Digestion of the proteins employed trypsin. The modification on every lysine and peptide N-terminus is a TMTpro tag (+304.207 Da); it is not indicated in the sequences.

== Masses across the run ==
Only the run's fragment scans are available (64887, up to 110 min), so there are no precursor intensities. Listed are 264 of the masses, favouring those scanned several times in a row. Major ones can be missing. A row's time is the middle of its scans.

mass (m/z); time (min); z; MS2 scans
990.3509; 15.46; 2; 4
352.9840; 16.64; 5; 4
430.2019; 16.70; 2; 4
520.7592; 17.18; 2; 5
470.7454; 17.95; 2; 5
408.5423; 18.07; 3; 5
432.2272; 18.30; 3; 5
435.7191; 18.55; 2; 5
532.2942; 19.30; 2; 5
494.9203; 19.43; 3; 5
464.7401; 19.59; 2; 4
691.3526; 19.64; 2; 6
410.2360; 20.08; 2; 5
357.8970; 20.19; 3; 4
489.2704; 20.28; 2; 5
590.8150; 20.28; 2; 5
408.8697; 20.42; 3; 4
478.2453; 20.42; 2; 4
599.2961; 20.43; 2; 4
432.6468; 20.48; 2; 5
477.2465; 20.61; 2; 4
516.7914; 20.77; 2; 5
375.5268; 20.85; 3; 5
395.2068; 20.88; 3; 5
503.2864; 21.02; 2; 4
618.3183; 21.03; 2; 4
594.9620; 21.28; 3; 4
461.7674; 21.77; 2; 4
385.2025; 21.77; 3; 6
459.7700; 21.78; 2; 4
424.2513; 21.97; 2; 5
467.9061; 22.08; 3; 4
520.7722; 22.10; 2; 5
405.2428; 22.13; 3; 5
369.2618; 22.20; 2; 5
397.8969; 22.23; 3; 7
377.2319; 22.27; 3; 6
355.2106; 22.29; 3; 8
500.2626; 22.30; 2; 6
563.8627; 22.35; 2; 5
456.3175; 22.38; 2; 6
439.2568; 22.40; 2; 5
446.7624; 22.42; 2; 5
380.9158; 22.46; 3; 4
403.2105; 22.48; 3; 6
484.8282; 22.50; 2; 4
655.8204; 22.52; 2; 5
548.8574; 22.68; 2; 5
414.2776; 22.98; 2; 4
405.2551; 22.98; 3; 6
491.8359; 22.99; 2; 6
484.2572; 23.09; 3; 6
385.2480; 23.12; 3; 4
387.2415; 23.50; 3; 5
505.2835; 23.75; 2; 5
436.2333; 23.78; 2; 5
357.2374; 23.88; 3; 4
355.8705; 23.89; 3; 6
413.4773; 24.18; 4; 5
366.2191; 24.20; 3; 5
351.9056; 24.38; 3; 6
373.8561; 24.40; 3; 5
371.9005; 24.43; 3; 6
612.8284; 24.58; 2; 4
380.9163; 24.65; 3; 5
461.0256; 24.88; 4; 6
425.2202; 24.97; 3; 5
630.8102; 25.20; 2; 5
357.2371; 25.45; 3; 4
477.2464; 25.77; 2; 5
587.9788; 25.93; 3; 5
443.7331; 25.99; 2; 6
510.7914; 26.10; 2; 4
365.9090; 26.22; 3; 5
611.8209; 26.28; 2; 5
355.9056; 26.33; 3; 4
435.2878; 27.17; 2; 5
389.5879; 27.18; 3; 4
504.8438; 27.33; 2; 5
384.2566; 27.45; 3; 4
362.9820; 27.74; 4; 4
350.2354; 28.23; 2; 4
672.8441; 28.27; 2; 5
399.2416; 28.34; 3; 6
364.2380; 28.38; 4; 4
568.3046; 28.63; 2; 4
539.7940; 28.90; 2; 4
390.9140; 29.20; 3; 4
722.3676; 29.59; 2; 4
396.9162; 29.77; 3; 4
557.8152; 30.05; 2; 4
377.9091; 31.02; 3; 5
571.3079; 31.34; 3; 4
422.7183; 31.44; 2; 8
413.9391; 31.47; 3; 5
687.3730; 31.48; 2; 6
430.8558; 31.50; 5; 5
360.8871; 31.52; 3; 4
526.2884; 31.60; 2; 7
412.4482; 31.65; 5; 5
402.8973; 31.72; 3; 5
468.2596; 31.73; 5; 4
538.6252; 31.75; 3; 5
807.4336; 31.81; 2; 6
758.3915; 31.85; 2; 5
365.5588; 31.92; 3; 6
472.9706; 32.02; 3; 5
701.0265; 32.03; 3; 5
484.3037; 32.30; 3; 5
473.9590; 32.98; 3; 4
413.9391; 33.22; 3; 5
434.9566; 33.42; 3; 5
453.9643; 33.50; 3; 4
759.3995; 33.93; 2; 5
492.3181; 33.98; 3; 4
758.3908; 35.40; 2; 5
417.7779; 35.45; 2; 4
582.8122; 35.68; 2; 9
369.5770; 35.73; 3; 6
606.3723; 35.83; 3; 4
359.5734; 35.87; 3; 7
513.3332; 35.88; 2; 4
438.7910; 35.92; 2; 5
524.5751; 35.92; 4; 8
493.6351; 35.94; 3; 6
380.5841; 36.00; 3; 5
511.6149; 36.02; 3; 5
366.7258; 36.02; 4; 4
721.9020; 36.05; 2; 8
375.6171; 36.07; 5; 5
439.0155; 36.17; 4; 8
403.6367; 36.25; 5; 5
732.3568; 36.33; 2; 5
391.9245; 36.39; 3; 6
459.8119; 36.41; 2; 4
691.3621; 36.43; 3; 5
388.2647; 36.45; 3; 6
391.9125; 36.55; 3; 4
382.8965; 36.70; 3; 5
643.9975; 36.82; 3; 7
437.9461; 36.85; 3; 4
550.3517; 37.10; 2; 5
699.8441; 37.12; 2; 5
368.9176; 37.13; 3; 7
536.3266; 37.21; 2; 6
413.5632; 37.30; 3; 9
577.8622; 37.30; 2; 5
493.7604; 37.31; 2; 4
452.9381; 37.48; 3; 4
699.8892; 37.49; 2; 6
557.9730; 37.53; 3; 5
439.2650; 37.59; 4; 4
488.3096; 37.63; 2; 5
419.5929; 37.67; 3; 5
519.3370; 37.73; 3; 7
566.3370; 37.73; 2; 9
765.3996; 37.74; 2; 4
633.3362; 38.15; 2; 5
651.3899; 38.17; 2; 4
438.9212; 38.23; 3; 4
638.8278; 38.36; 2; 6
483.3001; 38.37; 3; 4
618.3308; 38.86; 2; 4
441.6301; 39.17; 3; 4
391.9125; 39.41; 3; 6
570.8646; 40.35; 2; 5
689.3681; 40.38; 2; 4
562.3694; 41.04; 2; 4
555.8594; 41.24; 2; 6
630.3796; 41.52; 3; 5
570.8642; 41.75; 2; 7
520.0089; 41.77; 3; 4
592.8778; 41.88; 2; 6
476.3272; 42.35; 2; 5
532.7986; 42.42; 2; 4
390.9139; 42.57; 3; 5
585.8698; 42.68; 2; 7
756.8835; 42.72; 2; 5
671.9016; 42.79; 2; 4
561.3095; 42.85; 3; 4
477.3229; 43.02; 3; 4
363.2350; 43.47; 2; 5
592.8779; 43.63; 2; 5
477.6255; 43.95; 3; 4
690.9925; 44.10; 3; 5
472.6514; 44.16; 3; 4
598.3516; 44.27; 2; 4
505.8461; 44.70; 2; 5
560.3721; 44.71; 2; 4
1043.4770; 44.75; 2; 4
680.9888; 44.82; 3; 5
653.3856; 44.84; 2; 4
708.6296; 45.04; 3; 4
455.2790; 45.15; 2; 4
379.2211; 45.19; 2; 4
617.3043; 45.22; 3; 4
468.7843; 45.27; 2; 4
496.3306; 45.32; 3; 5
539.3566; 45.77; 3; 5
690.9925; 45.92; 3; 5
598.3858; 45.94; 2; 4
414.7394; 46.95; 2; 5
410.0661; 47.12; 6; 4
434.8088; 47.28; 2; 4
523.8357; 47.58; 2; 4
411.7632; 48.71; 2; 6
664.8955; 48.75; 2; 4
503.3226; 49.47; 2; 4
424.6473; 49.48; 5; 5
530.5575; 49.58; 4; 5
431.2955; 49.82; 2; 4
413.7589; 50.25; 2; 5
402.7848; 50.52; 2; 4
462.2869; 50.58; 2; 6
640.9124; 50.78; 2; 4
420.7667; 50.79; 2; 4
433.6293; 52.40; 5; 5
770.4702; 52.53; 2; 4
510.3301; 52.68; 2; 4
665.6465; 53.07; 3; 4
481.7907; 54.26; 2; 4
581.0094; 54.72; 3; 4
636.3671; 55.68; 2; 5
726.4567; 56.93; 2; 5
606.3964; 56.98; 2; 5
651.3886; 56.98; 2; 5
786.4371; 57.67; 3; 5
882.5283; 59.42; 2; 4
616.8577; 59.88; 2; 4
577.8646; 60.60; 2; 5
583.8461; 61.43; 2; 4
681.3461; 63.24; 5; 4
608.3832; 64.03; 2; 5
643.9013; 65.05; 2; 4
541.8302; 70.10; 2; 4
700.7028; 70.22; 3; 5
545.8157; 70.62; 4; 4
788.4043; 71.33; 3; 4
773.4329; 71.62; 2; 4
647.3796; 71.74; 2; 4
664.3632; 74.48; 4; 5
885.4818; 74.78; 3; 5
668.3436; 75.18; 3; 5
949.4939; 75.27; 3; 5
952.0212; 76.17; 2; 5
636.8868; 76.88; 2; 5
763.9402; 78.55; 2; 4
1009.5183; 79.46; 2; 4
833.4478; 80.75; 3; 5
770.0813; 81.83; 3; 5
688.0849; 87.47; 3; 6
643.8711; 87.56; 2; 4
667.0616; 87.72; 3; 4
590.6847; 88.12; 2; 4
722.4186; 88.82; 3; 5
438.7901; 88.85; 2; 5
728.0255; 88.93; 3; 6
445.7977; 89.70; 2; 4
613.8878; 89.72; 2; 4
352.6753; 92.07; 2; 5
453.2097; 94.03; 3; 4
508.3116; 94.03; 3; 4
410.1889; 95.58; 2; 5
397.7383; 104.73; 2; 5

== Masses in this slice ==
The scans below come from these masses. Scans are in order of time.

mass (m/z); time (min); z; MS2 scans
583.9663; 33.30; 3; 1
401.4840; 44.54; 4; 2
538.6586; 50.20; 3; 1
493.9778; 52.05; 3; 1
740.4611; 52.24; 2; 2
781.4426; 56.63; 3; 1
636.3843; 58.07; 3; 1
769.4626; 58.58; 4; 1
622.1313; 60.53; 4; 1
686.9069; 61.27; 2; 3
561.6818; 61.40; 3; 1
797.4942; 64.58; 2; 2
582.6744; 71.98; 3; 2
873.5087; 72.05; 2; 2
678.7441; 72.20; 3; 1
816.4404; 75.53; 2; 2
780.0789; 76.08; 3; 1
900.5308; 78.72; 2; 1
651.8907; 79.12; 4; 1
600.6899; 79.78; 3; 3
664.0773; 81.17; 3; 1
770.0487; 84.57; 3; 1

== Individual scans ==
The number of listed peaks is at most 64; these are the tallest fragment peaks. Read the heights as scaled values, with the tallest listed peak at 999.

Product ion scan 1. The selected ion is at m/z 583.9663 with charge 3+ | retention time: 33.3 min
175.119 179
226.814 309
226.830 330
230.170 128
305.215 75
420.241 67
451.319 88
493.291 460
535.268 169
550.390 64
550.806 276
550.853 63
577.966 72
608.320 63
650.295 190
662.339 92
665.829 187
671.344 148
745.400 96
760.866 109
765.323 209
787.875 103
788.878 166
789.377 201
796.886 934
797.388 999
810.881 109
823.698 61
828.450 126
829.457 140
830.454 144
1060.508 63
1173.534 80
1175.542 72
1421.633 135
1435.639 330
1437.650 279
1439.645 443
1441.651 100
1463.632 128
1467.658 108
Peptide candidates:
1. DDDDGKSYAR [99%]
Identified fragments: 175.119 y1; 305.215 whole tag; 420.241 b1; 493.291 y6^2+; 535.268 b2; 550.806 y7^2+; 577.966 prec-H2O^3+; 608.320 y8^2+; 650.295 b3; 662.339 b7-H2O^2+; 665.829 y9^2+; 671.344 b7^2+; 765.323 b4

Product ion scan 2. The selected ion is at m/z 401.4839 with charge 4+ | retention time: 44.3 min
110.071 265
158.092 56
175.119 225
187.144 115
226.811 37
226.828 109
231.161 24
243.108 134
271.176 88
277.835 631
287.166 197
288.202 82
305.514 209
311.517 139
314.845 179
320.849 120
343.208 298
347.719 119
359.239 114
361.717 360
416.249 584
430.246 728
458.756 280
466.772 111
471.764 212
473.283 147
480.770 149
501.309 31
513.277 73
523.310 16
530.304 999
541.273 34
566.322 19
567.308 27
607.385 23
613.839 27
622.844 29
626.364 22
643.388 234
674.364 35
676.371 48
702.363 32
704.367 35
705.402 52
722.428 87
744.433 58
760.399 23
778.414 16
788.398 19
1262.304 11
Peptide candidates:
1. RGFGHTLGNALR [99%]
Identified fragments: 110.071 H immonium; 158.092 y1-NH3; 175.119 y1; 231.161 b1^2+; 243.108 internal GNA; 271.176 y2-NH3; 287.166 b5^3+; 288.202 y2; 320.849 b6^3+; 359.239 y3; 361.717 b4^2+; 430.246 b5^2+; 471.764 b6-H2O^2+; 473.283 y4; 480.770 b6^2+; 501.309 b2-NH3; 513.277 y5-NH3; 530.304 y5; 613.839 b9-H2O^2+; 622.844 b9^2+; 626.364 y6-NH3; 643.388 y6; 705.402 b4-NH3; 722.428 b4; 744.433 y7

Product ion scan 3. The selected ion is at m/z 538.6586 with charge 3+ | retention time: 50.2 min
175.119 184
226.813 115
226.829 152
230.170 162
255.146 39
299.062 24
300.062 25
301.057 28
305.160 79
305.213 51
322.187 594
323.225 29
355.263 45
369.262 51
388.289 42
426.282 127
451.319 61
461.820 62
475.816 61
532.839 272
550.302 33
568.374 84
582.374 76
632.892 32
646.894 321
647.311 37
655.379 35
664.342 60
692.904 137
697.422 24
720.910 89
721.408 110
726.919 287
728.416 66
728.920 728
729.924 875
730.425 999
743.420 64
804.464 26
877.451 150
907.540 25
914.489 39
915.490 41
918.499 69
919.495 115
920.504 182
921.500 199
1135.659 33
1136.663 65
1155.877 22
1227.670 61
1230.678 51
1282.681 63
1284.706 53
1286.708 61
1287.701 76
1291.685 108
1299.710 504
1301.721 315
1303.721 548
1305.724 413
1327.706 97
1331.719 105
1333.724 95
Peptide candidates:
1. KNVNVEFR [99%]
Identified fragments: 175.119 y1; 305.160 y2-NH3; 305.213 whole tag; 322.187 y2; 369.262 b1^2+; 426.282 b2^2+; 475.816 b3^2+; 532.839 b4^2+; 550.302 y4; 582.374 b5^2+; 646.894 b6^2+; 647.311 y5-NH3; 664.342 y5; 877.451 y7

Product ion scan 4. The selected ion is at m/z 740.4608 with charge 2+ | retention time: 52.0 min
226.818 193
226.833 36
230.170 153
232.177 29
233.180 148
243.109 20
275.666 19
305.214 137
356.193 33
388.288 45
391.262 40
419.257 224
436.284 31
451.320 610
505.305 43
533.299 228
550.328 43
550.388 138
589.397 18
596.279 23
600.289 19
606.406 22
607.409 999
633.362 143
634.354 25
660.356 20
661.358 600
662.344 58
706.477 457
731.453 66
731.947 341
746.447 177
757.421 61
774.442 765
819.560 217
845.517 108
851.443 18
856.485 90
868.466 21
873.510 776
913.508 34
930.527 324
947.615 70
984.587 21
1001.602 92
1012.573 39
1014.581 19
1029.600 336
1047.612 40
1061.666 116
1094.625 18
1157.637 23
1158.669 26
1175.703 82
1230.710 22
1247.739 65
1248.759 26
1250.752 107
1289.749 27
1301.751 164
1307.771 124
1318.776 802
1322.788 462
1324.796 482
Peptide candidates:
1. NNQLVGVK [99%]
Identified fragments: 243.109 internal NQ; 305.214 whole tag; 356.193 internal NQL; 391.262 a1; 419.257 b1; 451.320 y1; 505.305 a2; 533.299 b2; 550.388 y2; 589.397 y3-H2O; 607.409 y3; 633.362 a3; 661.358 b3; 706.477 y4; 731.453 prec-H2O^2+; 731.947 prec-NH3^2+; 746.447 a4; 757.421 b4-NH3; 774.442 b4; 819.560 y5; 845.517 a5; 856.485 b5-NH3; 873.510 b5; 913.508 b6-NH3; 930.527 b6; 947.615 y6; 1001.602 a7; 1012.573 b7-NH3; 1029.600 b7; 1061.666 y7

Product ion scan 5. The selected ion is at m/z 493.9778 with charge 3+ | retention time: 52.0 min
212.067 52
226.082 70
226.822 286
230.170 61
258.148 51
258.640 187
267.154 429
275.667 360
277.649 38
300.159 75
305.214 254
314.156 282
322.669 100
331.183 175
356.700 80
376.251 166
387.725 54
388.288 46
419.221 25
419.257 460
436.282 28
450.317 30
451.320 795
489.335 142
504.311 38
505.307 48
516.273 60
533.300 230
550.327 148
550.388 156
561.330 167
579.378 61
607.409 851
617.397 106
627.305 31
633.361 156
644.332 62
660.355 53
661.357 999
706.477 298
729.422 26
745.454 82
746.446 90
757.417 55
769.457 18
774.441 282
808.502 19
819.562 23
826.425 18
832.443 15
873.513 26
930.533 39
The same neutral mass as scan 4, in a different charge state and at about the same time. Shared peaks include scan 4's b4, b5, b6, y1, y2, y3, y4 and y5.
Peptide candidates:
1. NNQLVGVK [99%]
Identified fragments: 305.214 whole tag; 419.257 b1; 451.320 y1; 505.307 a2; 516.273 b2-NH3; 533.300 b2; 550.388 y2; 607.409 y3; 633.361 a3; 644.332 b3-NH3; 661.357 b3; 706.477 y4; 746.446 a4; 757.417 b4-NH3; 774.441 b4; 819.562 y5; 873.513 b5; 930.533 b6

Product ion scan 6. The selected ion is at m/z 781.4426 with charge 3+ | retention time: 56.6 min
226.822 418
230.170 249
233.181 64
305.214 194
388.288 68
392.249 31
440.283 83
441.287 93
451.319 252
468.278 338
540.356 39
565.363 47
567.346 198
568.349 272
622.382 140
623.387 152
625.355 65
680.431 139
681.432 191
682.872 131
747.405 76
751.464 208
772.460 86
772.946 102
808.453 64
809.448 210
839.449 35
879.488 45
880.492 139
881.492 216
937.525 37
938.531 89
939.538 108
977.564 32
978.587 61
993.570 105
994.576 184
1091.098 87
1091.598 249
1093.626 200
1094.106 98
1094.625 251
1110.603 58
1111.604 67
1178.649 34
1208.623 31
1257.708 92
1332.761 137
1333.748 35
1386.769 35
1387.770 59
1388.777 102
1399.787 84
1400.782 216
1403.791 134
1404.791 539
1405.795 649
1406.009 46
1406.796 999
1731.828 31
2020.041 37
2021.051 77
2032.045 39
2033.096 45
Peptide candidates:
1. SFYKDDQVGSGVK [90%]
Identified fragments: 305.214 whole tag; 392.249 b1; 451.319 y1; 625.355 b5^2+; 682.872 b6^2+; 751.464 y5; 978.587 y7; 1093.626 y8; 1094.625 y8 M+1; 1208.623 y9
Likely interfering peptide: YVLAGEGNK (2+, m/z 779.96): 565.363 y2; 567.346 b2; 622.382 y3; 680.431 b3; 808.453 y5; 879.488 y6; 937.525 b6

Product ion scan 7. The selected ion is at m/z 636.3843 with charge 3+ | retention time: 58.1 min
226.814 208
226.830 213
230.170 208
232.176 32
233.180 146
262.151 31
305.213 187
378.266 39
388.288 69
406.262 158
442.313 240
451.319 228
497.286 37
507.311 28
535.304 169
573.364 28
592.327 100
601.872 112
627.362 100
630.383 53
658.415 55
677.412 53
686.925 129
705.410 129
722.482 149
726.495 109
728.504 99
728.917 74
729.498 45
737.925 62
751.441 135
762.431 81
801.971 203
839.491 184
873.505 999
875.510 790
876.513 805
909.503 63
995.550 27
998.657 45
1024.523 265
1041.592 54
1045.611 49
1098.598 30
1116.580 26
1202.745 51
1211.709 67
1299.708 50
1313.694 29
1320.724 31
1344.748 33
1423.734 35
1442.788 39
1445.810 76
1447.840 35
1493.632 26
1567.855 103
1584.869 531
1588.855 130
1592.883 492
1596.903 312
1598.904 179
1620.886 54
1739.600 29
Peptide candidates:
1. TEGLGFDKK [99%]
Identified fragments: 305.213 whole tag; 378.266 a1; 406.262 b1; 442.313 y2^2+; 451.319 y1; 507.311 a2; 535.304 b2; 573.364 y4^2+; 592.327 b3; 601.872 y5^2+; 630.383 prec-H2O^3+; 658.415 y6^2+; 677.412 a4; 686.925 y7^2+; 705.410 b4; 728.917 b8^2+; 751.441 y8^2+; 762.431 b5; 909.503 b6; 998.657 y3; 1024.523 b7; 1202.745 y5

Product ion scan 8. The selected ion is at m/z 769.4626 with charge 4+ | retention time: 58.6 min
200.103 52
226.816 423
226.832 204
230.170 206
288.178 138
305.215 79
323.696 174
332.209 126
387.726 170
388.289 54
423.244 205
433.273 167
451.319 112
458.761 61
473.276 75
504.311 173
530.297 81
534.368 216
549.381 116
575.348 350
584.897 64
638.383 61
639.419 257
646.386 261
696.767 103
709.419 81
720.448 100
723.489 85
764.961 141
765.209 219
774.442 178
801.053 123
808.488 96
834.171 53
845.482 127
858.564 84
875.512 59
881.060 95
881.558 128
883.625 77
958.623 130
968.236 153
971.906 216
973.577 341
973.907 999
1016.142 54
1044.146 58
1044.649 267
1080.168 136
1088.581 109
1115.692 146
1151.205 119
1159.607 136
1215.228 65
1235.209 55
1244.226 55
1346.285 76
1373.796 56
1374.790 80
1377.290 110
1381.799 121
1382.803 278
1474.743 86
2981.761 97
Peptide candidates:
1. QAAAQAAAGDSLDKATLKK [99%]
Identified fragments: 200.103 internal AQ; 305.215 whole tag; 433.273 b1; 451.319 y1; 504.311 b2; 534.368 y6^3+; 549.381 y4^2+; 575.348 b3; 584.897 y5^2+; 639.419 y9^3+; 646.386 b4; 696.767 y11^3+; 720.448 y12^3+; 764.961 prec-H2O^4+; 765.209 prec-NH3^4+; 774.442 b5; 801.053 y6^2+; 834.171 y16^3+; 845.482 b6; 858.564 y7^2+; 875.512 b18^3+; 883.625 y2; 958.623 y9^2+; 1016.142 y10^2+; 1044.649 y11^2+; 1080.168 y12^2+; 1115.692 y13^2+; 1151.205 y14^2+; 1159.607 b10; 1215.228 y15^2+; 1474.743 b13

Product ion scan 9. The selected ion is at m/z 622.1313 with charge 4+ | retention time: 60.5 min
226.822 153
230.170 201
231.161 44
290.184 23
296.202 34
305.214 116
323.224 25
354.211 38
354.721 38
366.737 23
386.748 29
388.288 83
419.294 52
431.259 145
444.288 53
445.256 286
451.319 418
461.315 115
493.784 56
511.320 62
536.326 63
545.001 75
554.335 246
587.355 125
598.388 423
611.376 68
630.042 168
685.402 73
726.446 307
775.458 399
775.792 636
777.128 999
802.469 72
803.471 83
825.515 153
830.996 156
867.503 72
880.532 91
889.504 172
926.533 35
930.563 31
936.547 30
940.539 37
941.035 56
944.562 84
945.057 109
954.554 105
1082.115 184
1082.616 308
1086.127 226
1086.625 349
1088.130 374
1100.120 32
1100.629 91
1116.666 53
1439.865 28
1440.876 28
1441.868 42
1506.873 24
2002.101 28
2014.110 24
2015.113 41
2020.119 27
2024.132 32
Peptide candidates:
1. RPTTEPLKEVQFK [99%]
Identified fragments: 231.161 b1^2+; 305.214 whole tag; 445.256 b5^2+; 451.319 y1; 461.315 b1; 493.784 b6^2+; 511.320 b8^3+; 554.335 b9^3+; 587.355 b10^3+; 598.388 y2; 630.042 b11^3+; 726.446 y3; 825.515 y4; 830.996 b9^2+; 880.532 b10^2+; 889.504 b5; 936.547 y5-H2O; 944.562 b11^2+; 945.057 b11^2+ M+1; 954.554 y5; 1082.616 b7-NH3

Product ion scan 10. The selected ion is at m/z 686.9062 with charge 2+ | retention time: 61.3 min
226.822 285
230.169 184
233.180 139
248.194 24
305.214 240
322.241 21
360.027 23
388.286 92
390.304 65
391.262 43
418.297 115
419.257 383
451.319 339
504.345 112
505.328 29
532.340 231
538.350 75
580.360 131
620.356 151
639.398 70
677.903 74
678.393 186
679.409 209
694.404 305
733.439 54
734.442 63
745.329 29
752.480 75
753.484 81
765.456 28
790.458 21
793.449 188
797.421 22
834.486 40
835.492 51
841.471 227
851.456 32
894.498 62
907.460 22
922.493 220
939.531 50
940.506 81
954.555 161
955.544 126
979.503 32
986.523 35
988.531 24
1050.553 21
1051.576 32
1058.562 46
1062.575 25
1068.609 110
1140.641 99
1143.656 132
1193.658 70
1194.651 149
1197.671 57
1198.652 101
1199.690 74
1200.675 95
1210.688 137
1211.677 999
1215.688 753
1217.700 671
Peptide candidates:
1. NLGFDAK [25%]
2. NLFGDAK [20%]
Two adjacent residues could be the other way round.
Identified fragments for the first candidate: 305.214 whole tag; 391.262 a1; 419.257 b1; 451.319 y1; 504.345 a2; 505.328 y2-NH3; 532.340 b2; 620.356 y3-NH3; 677.903 prec-H2O^2+; 678.393 prec-NH3^2+; 841.471 y5; 851.456 b5; 894.498 a6; 922.493 b6; 954.555 y6
Likely interfering peptide: LSDLTSK (2+, m/z 686.42): 538.350 y2; 639.398 y3; 733.439 b4; 752.480 y4; 834.486 b5

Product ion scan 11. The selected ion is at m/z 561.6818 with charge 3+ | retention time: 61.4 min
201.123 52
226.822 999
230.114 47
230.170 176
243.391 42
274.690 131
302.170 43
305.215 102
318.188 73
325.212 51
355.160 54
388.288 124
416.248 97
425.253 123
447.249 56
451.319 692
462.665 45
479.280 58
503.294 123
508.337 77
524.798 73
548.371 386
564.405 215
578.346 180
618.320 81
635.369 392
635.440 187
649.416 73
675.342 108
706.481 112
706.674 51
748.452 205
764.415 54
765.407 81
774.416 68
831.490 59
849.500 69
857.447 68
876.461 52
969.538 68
Peptide candidates:
1. SSVGLTQAALK [99%]
Identified fragments: 305.215 whole tag; 451.319 y1; 479.280 b2; 564.405 y2; 578.346 b3; 635.369 b4; 635.440 y3; 706.481 y4; 748.452 b5; 831.490 b6-H2O; 849.500 b6

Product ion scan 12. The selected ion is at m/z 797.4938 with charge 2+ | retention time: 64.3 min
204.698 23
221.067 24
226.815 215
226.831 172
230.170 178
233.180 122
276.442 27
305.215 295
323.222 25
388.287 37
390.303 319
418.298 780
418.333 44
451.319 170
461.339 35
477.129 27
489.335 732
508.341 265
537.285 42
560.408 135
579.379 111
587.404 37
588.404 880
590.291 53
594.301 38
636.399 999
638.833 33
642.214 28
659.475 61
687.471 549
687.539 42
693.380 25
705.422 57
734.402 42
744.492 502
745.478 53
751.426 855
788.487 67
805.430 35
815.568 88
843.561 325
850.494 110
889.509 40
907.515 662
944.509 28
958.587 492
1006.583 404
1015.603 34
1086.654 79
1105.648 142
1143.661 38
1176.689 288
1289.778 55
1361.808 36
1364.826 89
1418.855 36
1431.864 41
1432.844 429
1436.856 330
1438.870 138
Peptide candidates:
1. IALDAGLGQK [75%]
Identified fragments: 305.215 whole tag; 390.303 a1; 418.298 b1; 451.319 y1; 461.339 a2; 489.335 b2; 579.379 y2; 636.399 y3; 788.487 b5; 958.587 b7; 1015.603 b8; 1105.648 y8; 1143.661 b9; 1176.689 y9

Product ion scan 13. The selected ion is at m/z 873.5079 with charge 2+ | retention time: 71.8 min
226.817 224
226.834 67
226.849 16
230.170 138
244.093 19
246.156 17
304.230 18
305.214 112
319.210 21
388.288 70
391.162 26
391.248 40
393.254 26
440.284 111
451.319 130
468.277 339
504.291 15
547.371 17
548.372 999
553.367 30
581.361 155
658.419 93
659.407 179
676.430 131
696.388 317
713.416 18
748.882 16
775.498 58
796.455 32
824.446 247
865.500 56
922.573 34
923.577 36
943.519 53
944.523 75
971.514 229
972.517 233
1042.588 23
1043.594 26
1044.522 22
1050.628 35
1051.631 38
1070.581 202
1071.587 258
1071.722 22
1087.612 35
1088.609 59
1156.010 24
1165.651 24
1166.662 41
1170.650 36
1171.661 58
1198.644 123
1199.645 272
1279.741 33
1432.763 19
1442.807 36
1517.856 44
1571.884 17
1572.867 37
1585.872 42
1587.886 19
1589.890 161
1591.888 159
Peptide candidates:
1. YIDQFVQPK [99%]
Identified fragments: 244.093 internal DQ; 305.214 whole tag; 391.162 internal DQF; 440.284 a1; 451.319 y1; 468.277 b1; 548.372 y2; 553.367 a2; 581.361 b2; 658.419 y3-H2O; 659.407 y3-NH3; 676.430 y3; 696.388 b3; 775.498 y4; 796.455 a4; 824.446 b4; 922.573 y5; 923.577 y5 M+1; 943.519 a5; 971.514 b5; 972.517 b5 M+1; 1042.588 a6; 1043.594 a6 M+1; 1050.628 y6; 1051.631 y6 M+1; 1070.581 b6; 1071.587 b6 M+1; 1165.651 y7; 1170.650 a7; 1198.644 b7

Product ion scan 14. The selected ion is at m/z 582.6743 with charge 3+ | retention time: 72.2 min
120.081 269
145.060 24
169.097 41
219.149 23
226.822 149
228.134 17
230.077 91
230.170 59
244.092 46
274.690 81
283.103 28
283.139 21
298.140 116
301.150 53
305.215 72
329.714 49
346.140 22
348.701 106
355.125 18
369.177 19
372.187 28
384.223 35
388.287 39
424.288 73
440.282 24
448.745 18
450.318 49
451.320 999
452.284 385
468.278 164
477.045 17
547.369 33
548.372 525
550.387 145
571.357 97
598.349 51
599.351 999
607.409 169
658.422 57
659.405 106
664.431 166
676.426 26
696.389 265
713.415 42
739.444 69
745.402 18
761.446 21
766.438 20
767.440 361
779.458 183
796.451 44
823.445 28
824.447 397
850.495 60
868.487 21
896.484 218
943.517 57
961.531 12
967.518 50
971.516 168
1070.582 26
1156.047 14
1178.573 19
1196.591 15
The same neutral mass as scan 13, in a different charge state and at about the same time. Recurring here: scan 13's b1, b3, b4, b5, b6, y1, y2 and y3.
Peptide candidates:
1. YIDQFVQPK [99%]
Identified fragments: 120.081 F immonium; 228.134 internal VQ; 244.092 internal DQ; 274.690 y2^2+; 305.215 whole tag; 440.282 a1; 451.320 y1; 468.278 b1; 548.372 y2; 658.422 y3-H2O; 659.405 y3-NH3; 676.426 y3; 696.389 b3; 796.451 a4; 824.447 b4; 943.517 a5; 971.516 b5; 1070.582 b6

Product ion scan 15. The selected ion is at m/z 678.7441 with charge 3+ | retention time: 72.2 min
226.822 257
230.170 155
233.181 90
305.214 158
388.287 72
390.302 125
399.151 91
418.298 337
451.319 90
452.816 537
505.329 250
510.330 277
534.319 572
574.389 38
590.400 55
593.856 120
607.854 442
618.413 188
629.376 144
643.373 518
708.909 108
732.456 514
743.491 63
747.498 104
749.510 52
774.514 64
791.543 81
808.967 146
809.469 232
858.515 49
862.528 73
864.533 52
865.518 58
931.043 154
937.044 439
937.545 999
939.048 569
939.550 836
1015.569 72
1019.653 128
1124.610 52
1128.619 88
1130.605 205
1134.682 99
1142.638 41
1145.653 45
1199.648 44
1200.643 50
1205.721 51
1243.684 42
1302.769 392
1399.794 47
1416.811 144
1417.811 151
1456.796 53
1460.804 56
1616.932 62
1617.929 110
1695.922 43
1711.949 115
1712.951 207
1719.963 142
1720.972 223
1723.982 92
Peptide candidates:
1. LSINPADDIALKR [99%]
Identified fragments: 305.214 whole tag; 390.302 a1; 399.151 internal PADD; 418.298 b1; 452.816 y5^2+; 505.329 b2; 510.330 y6^2+; 618.413 b3; 643.373 y9-NH3^2+; 708.909 y10^2+; 732.456 b4; 774.514 y4-NH3; 791.543 y4; 808.967 y12^2+; 809.469 y12^2+ M+1; 1015.569 b7; 1019.653 y6; 1130.605 b8; 1134.682 y7; 1205.721 y8; 1243.684 b9; 1302.769 y9; 1399.794 y10-NH3; 1416.811 y10; 1417.811 y10 M+1; 1616.932 y12; 1617.929 y12 M+1

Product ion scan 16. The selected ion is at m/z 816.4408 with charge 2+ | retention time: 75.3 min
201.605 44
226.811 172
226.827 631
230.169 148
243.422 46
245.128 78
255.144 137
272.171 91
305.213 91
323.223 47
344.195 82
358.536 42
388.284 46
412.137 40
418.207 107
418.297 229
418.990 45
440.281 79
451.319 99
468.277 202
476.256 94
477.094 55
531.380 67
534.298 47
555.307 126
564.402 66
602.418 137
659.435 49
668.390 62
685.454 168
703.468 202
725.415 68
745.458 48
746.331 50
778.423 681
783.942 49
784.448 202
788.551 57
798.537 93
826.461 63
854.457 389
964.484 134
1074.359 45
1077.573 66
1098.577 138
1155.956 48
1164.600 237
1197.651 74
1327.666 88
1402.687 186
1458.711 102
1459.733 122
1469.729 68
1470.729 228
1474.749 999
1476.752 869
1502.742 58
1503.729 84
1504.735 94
Peptide candidates:
1. YSIGQ[Deamidated]PFVYPR [99%]
Identified fragments: 255.144 y2-NH3; 272.171 y2; 305.213 whole tag; 344.195 internal PFV; 418.207 y3-NH3; 440.281 a1; 468.277 b1; 534.298 y4; 555.307 b2; 668.390 b3; 725.415 b4; 778.423 y6; 826.461 a5; 854.457 b5; 964.484 y8; 1077.573 y9; 1098.577 b7; 1164.600 y10; 1197.651 b8

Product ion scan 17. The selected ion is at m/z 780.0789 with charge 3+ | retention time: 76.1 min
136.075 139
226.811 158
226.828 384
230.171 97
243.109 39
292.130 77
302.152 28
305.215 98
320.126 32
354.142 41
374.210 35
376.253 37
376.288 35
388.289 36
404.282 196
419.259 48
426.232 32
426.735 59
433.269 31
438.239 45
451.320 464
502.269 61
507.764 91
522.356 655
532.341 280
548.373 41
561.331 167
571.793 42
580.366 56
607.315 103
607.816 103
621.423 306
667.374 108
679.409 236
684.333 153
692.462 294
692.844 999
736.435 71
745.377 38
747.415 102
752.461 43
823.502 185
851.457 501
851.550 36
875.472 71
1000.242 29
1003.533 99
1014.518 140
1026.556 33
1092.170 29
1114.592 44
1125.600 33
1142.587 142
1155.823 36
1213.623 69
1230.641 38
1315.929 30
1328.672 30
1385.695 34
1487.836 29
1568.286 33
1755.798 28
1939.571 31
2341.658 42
Peptide candidates:
1. VQFGDYQANGMMAVAK [99%]
Identified fragments: 136.075 Y immonium; 243.109 internal ANG; 292.130 internal YQ; 302.152 internal MAV; 305.215 whole tag; 320.126 internal FGD; 376.288 a1; 404.282 b1; 451.320 y1; 522.356 y2; 532.341 b2; 621.423 y3; 679.409 b3; 692.462 y4; 736.435 b4; 823.502 y5; 851.457 b5; 1014.518 b6; 1125.600 y8; 1142.587 b7; 1213.623 b8

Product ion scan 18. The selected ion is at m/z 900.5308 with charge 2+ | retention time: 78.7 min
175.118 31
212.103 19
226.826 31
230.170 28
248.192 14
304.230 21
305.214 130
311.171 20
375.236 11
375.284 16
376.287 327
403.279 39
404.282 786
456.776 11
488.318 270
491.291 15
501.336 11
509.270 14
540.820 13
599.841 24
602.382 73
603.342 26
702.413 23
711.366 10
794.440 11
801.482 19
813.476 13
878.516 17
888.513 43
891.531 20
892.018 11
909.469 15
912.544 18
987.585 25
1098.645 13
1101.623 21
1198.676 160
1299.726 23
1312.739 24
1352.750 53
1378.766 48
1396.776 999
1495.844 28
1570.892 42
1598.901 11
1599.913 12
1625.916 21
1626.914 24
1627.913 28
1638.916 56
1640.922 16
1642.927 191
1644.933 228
Peptide candidates:
1. VPTPNVSVVDLTVR [99%]
Identified fragments: 175.118 y1; 212.103 internal PN; 305.214 whole tag; 311.171 internal PNV; 375.236 y3; 376.287 a1; 404.282 b1; 488.318 y4; 501.336 b2; 509.270 internal PTPNV; 599.841 y11^2+; 602.382 b3; 603.342 y5; 702.413 y6; 801.482 y7; 813.476 b5; 888.513 y8; 891.531 prec-H2O^2+; 892.018 prec-NH3^2+; 912.544 b6; 987.585 y9; 1098.645 b8; 1101.623 y10; 1198.676 y11; 1299.726 y12; 1312.739 b10; 1378.766 y13-H2O; 1396.776 y13

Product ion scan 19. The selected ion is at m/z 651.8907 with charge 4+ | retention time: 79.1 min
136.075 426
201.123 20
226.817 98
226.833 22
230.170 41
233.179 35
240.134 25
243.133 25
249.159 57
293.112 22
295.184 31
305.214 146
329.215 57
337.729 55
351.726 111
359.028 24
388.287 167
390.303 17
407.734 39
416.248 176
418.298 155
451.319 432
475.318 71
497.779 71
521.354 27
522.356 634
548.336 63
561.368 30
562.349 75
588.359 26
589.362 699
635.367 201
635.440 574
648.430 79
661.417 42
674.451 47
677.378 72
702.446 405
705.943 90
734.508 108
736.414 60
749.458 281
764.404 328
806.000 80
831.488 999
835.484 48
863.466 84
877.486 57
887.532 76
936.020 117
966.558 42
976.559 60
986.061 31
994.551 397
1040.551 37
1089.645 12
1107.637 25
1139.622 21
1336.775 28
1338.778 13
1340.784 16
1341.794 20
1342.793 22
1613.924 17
Peptide candidates:
1. IGNIEYISDKEVLAK [99%]
Identified fragments: 136.075 Y immonium; 201.123 internal IS; 243.133 internal IE; 293.112 internal EY; 305.214 whole tag; 390.303 a1; 418.298 b1; 451.319 y1; 475.318 b2; 522.356 y2; 548.336 internal DK; 561.368 a3; 562.349 internal KE; 589.362 b3; 635.367 internal SDK; 635.440 y3; 648.430 y6^2+; 661.417 internal KEV; 674.451 a4; 677.378 internal DKE; 702.446 b4; 705.943 y7^2+; 734.508 y4; 749.458 y8^2+; 764.404 internal SDKE; 806.000 y9^2+; 831.488 b5; 887.532 y10^2+; 936.020 b11^2+; 966.558 a6; 994.551 b6; 1107.637 b7

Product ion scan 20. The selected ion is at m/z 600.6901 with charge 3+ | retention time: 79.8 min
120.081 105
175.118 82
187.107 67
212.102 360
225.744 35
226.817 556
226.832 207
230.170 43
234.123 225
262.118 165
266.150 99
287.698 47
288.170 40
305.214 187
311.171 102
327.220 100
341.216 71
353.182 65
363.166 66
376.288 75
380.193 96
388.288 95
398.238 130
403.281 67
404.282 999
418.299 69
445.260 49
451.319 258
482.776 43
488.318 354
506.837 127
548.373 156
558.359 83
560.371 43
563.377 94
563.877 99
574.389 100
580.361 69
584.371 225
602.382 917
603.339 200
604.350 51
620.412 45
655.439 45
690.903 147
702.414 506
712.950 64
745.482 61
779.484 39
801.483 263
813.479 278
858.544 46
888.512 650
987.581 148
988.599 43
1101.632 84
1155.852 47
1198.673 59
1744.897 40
The same neutral mass as scan 18, at another charge. Shared peaks include scan 18's y4, y5, y6, y7, y8, y9, y10 and y11.
Peptide candidates:
1. VPTPNVSVVDLTVR [99%]
Identified fragments: 175.118 y1; 187.107 internal VS; 212.102 internal PN; 305.214 whole tag; 311.171 internal PNV; 376.288 a1; 404.282 b1; 488.318 y4; 574.389 a3; 584.371 b3-H2O; 602.382 b3; 603.339 y5; 702.414 y6; 801.483 y7; 813.479 b5; 888.512 y8; 987.581 y9; 1101.632 y10; 1198.673 y11

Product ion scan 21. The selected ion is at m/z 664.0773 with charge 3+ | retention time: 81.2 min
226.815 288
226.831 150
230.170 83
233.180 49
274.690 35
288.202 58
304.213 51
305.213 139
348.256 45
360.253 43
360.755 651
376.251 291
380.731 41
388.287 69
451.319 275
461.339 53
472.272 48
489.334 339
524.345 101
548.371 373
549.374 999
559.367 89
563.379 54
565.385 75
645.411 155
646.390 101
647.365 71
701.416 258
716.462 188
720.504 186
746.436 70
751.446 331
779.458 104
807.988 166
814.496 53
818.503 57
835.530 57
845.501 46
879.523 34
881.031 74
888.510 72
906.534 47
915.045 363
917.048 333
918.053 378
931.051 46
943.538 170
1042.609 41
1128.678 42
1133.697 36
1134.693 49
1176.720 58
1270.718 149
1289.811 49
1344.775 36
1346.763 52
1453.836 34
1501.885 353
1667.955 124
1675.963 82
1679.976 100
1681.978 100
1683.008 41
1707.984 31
Peptide candidates:
1. ALPDIEVIDLRK [99%]
Identified fragments: 304.213 y2^2+; 305.213 whole tag; 348.256 a1; 360.755 y3^2+; 376.251 b1; 451.319 y1; 461.339 a2; 489.334 b2; 524.345 y6^2+; 645.411 y8^2+; 701.416 b4; 720.504 y3; 751.446 y10^2+; 807.988 y11^2+; 814.496 b5; 818.503 y4-NH3; 835.530 y4; 943.538 b6; 1042.609 b7; 1176.720 y7; 1270.718 b9; 1289.811 y8; 1501.885 y10

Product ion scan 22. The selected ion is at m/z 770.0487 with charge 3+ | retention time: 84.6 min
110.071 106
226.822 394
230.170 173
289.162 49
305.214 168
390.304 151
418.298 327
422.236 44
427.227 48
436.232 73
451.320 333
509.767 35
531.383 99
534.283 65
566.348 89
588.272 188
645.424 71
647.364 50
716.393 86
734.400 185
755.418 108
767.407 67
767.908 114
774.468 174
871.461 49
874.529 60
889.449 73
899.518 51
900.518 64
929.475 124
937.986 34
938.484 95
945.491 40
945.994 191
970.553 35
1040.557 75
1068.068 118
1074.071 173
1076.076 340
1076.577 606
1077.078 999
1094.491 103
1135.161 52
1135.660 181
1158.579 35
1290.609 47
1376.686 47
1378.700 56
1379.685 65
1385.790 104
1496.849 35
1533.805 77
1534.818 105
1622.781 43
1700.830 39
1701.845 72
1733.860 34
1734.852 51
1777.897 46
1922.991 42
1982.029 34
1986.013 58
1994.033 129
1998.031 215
Peptide candidates:
1. NDLSHFPVPFFDPSDNR [90%]
Identified fragments: 110.071 H immonium; 289.162 y2; 305.214 whole tag; 427.227 b5-H2O^2+; 436.232 b5^2+; 509.767 b6^2+; 534.283 b2; 588.272 y5; 647.364 b3; 716.393 b4-H2O; 734.400 b4; 871.461 b5; 1094.491 y9; 1290.609 y11

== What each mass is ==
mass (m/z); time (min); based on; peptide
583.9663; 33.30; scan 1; DDDDGKSYAR
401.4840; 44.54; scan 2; RGFGHTLGNALR
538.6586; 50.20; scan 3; KNVNVEFR
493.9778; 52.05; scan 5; NNQLVGVK
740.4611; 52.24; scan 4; NNQLVGVK
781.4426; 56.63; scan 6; SFYKDDQVGSGVK
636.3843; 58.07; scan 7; TEGLGFDKK
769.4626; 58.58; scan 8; QAAAQAAAGDSLDKATLKK
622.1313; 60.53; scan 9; RPTTEPLKEVQFK
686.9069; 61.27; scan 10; NLGFDAK (only a guess)
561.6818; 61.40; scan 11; SSVGLTQAALK
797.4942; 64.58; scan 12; IALDAGLGQK (uncertain)
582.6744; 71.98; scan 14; YIDQFVQPK
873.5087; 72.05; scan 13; YIDQFVQPK
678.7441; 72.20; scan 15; LSINPADDIALKR
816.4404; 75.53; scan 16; YSIGQ[Deamidated]PFVYPR
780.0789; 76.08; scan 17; VQFGDYQANGMMAVAK
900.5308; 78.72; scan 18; VPTPNVSVVDLTVR
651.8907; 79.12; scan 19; IGNIEYISDKEVLAK
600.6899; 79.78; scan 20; VPTPNVSVVDLTVR
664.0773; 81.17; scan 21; ALPDIEVIDLRK
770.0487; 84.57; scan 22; NDLSHFPVPFFDPSDNR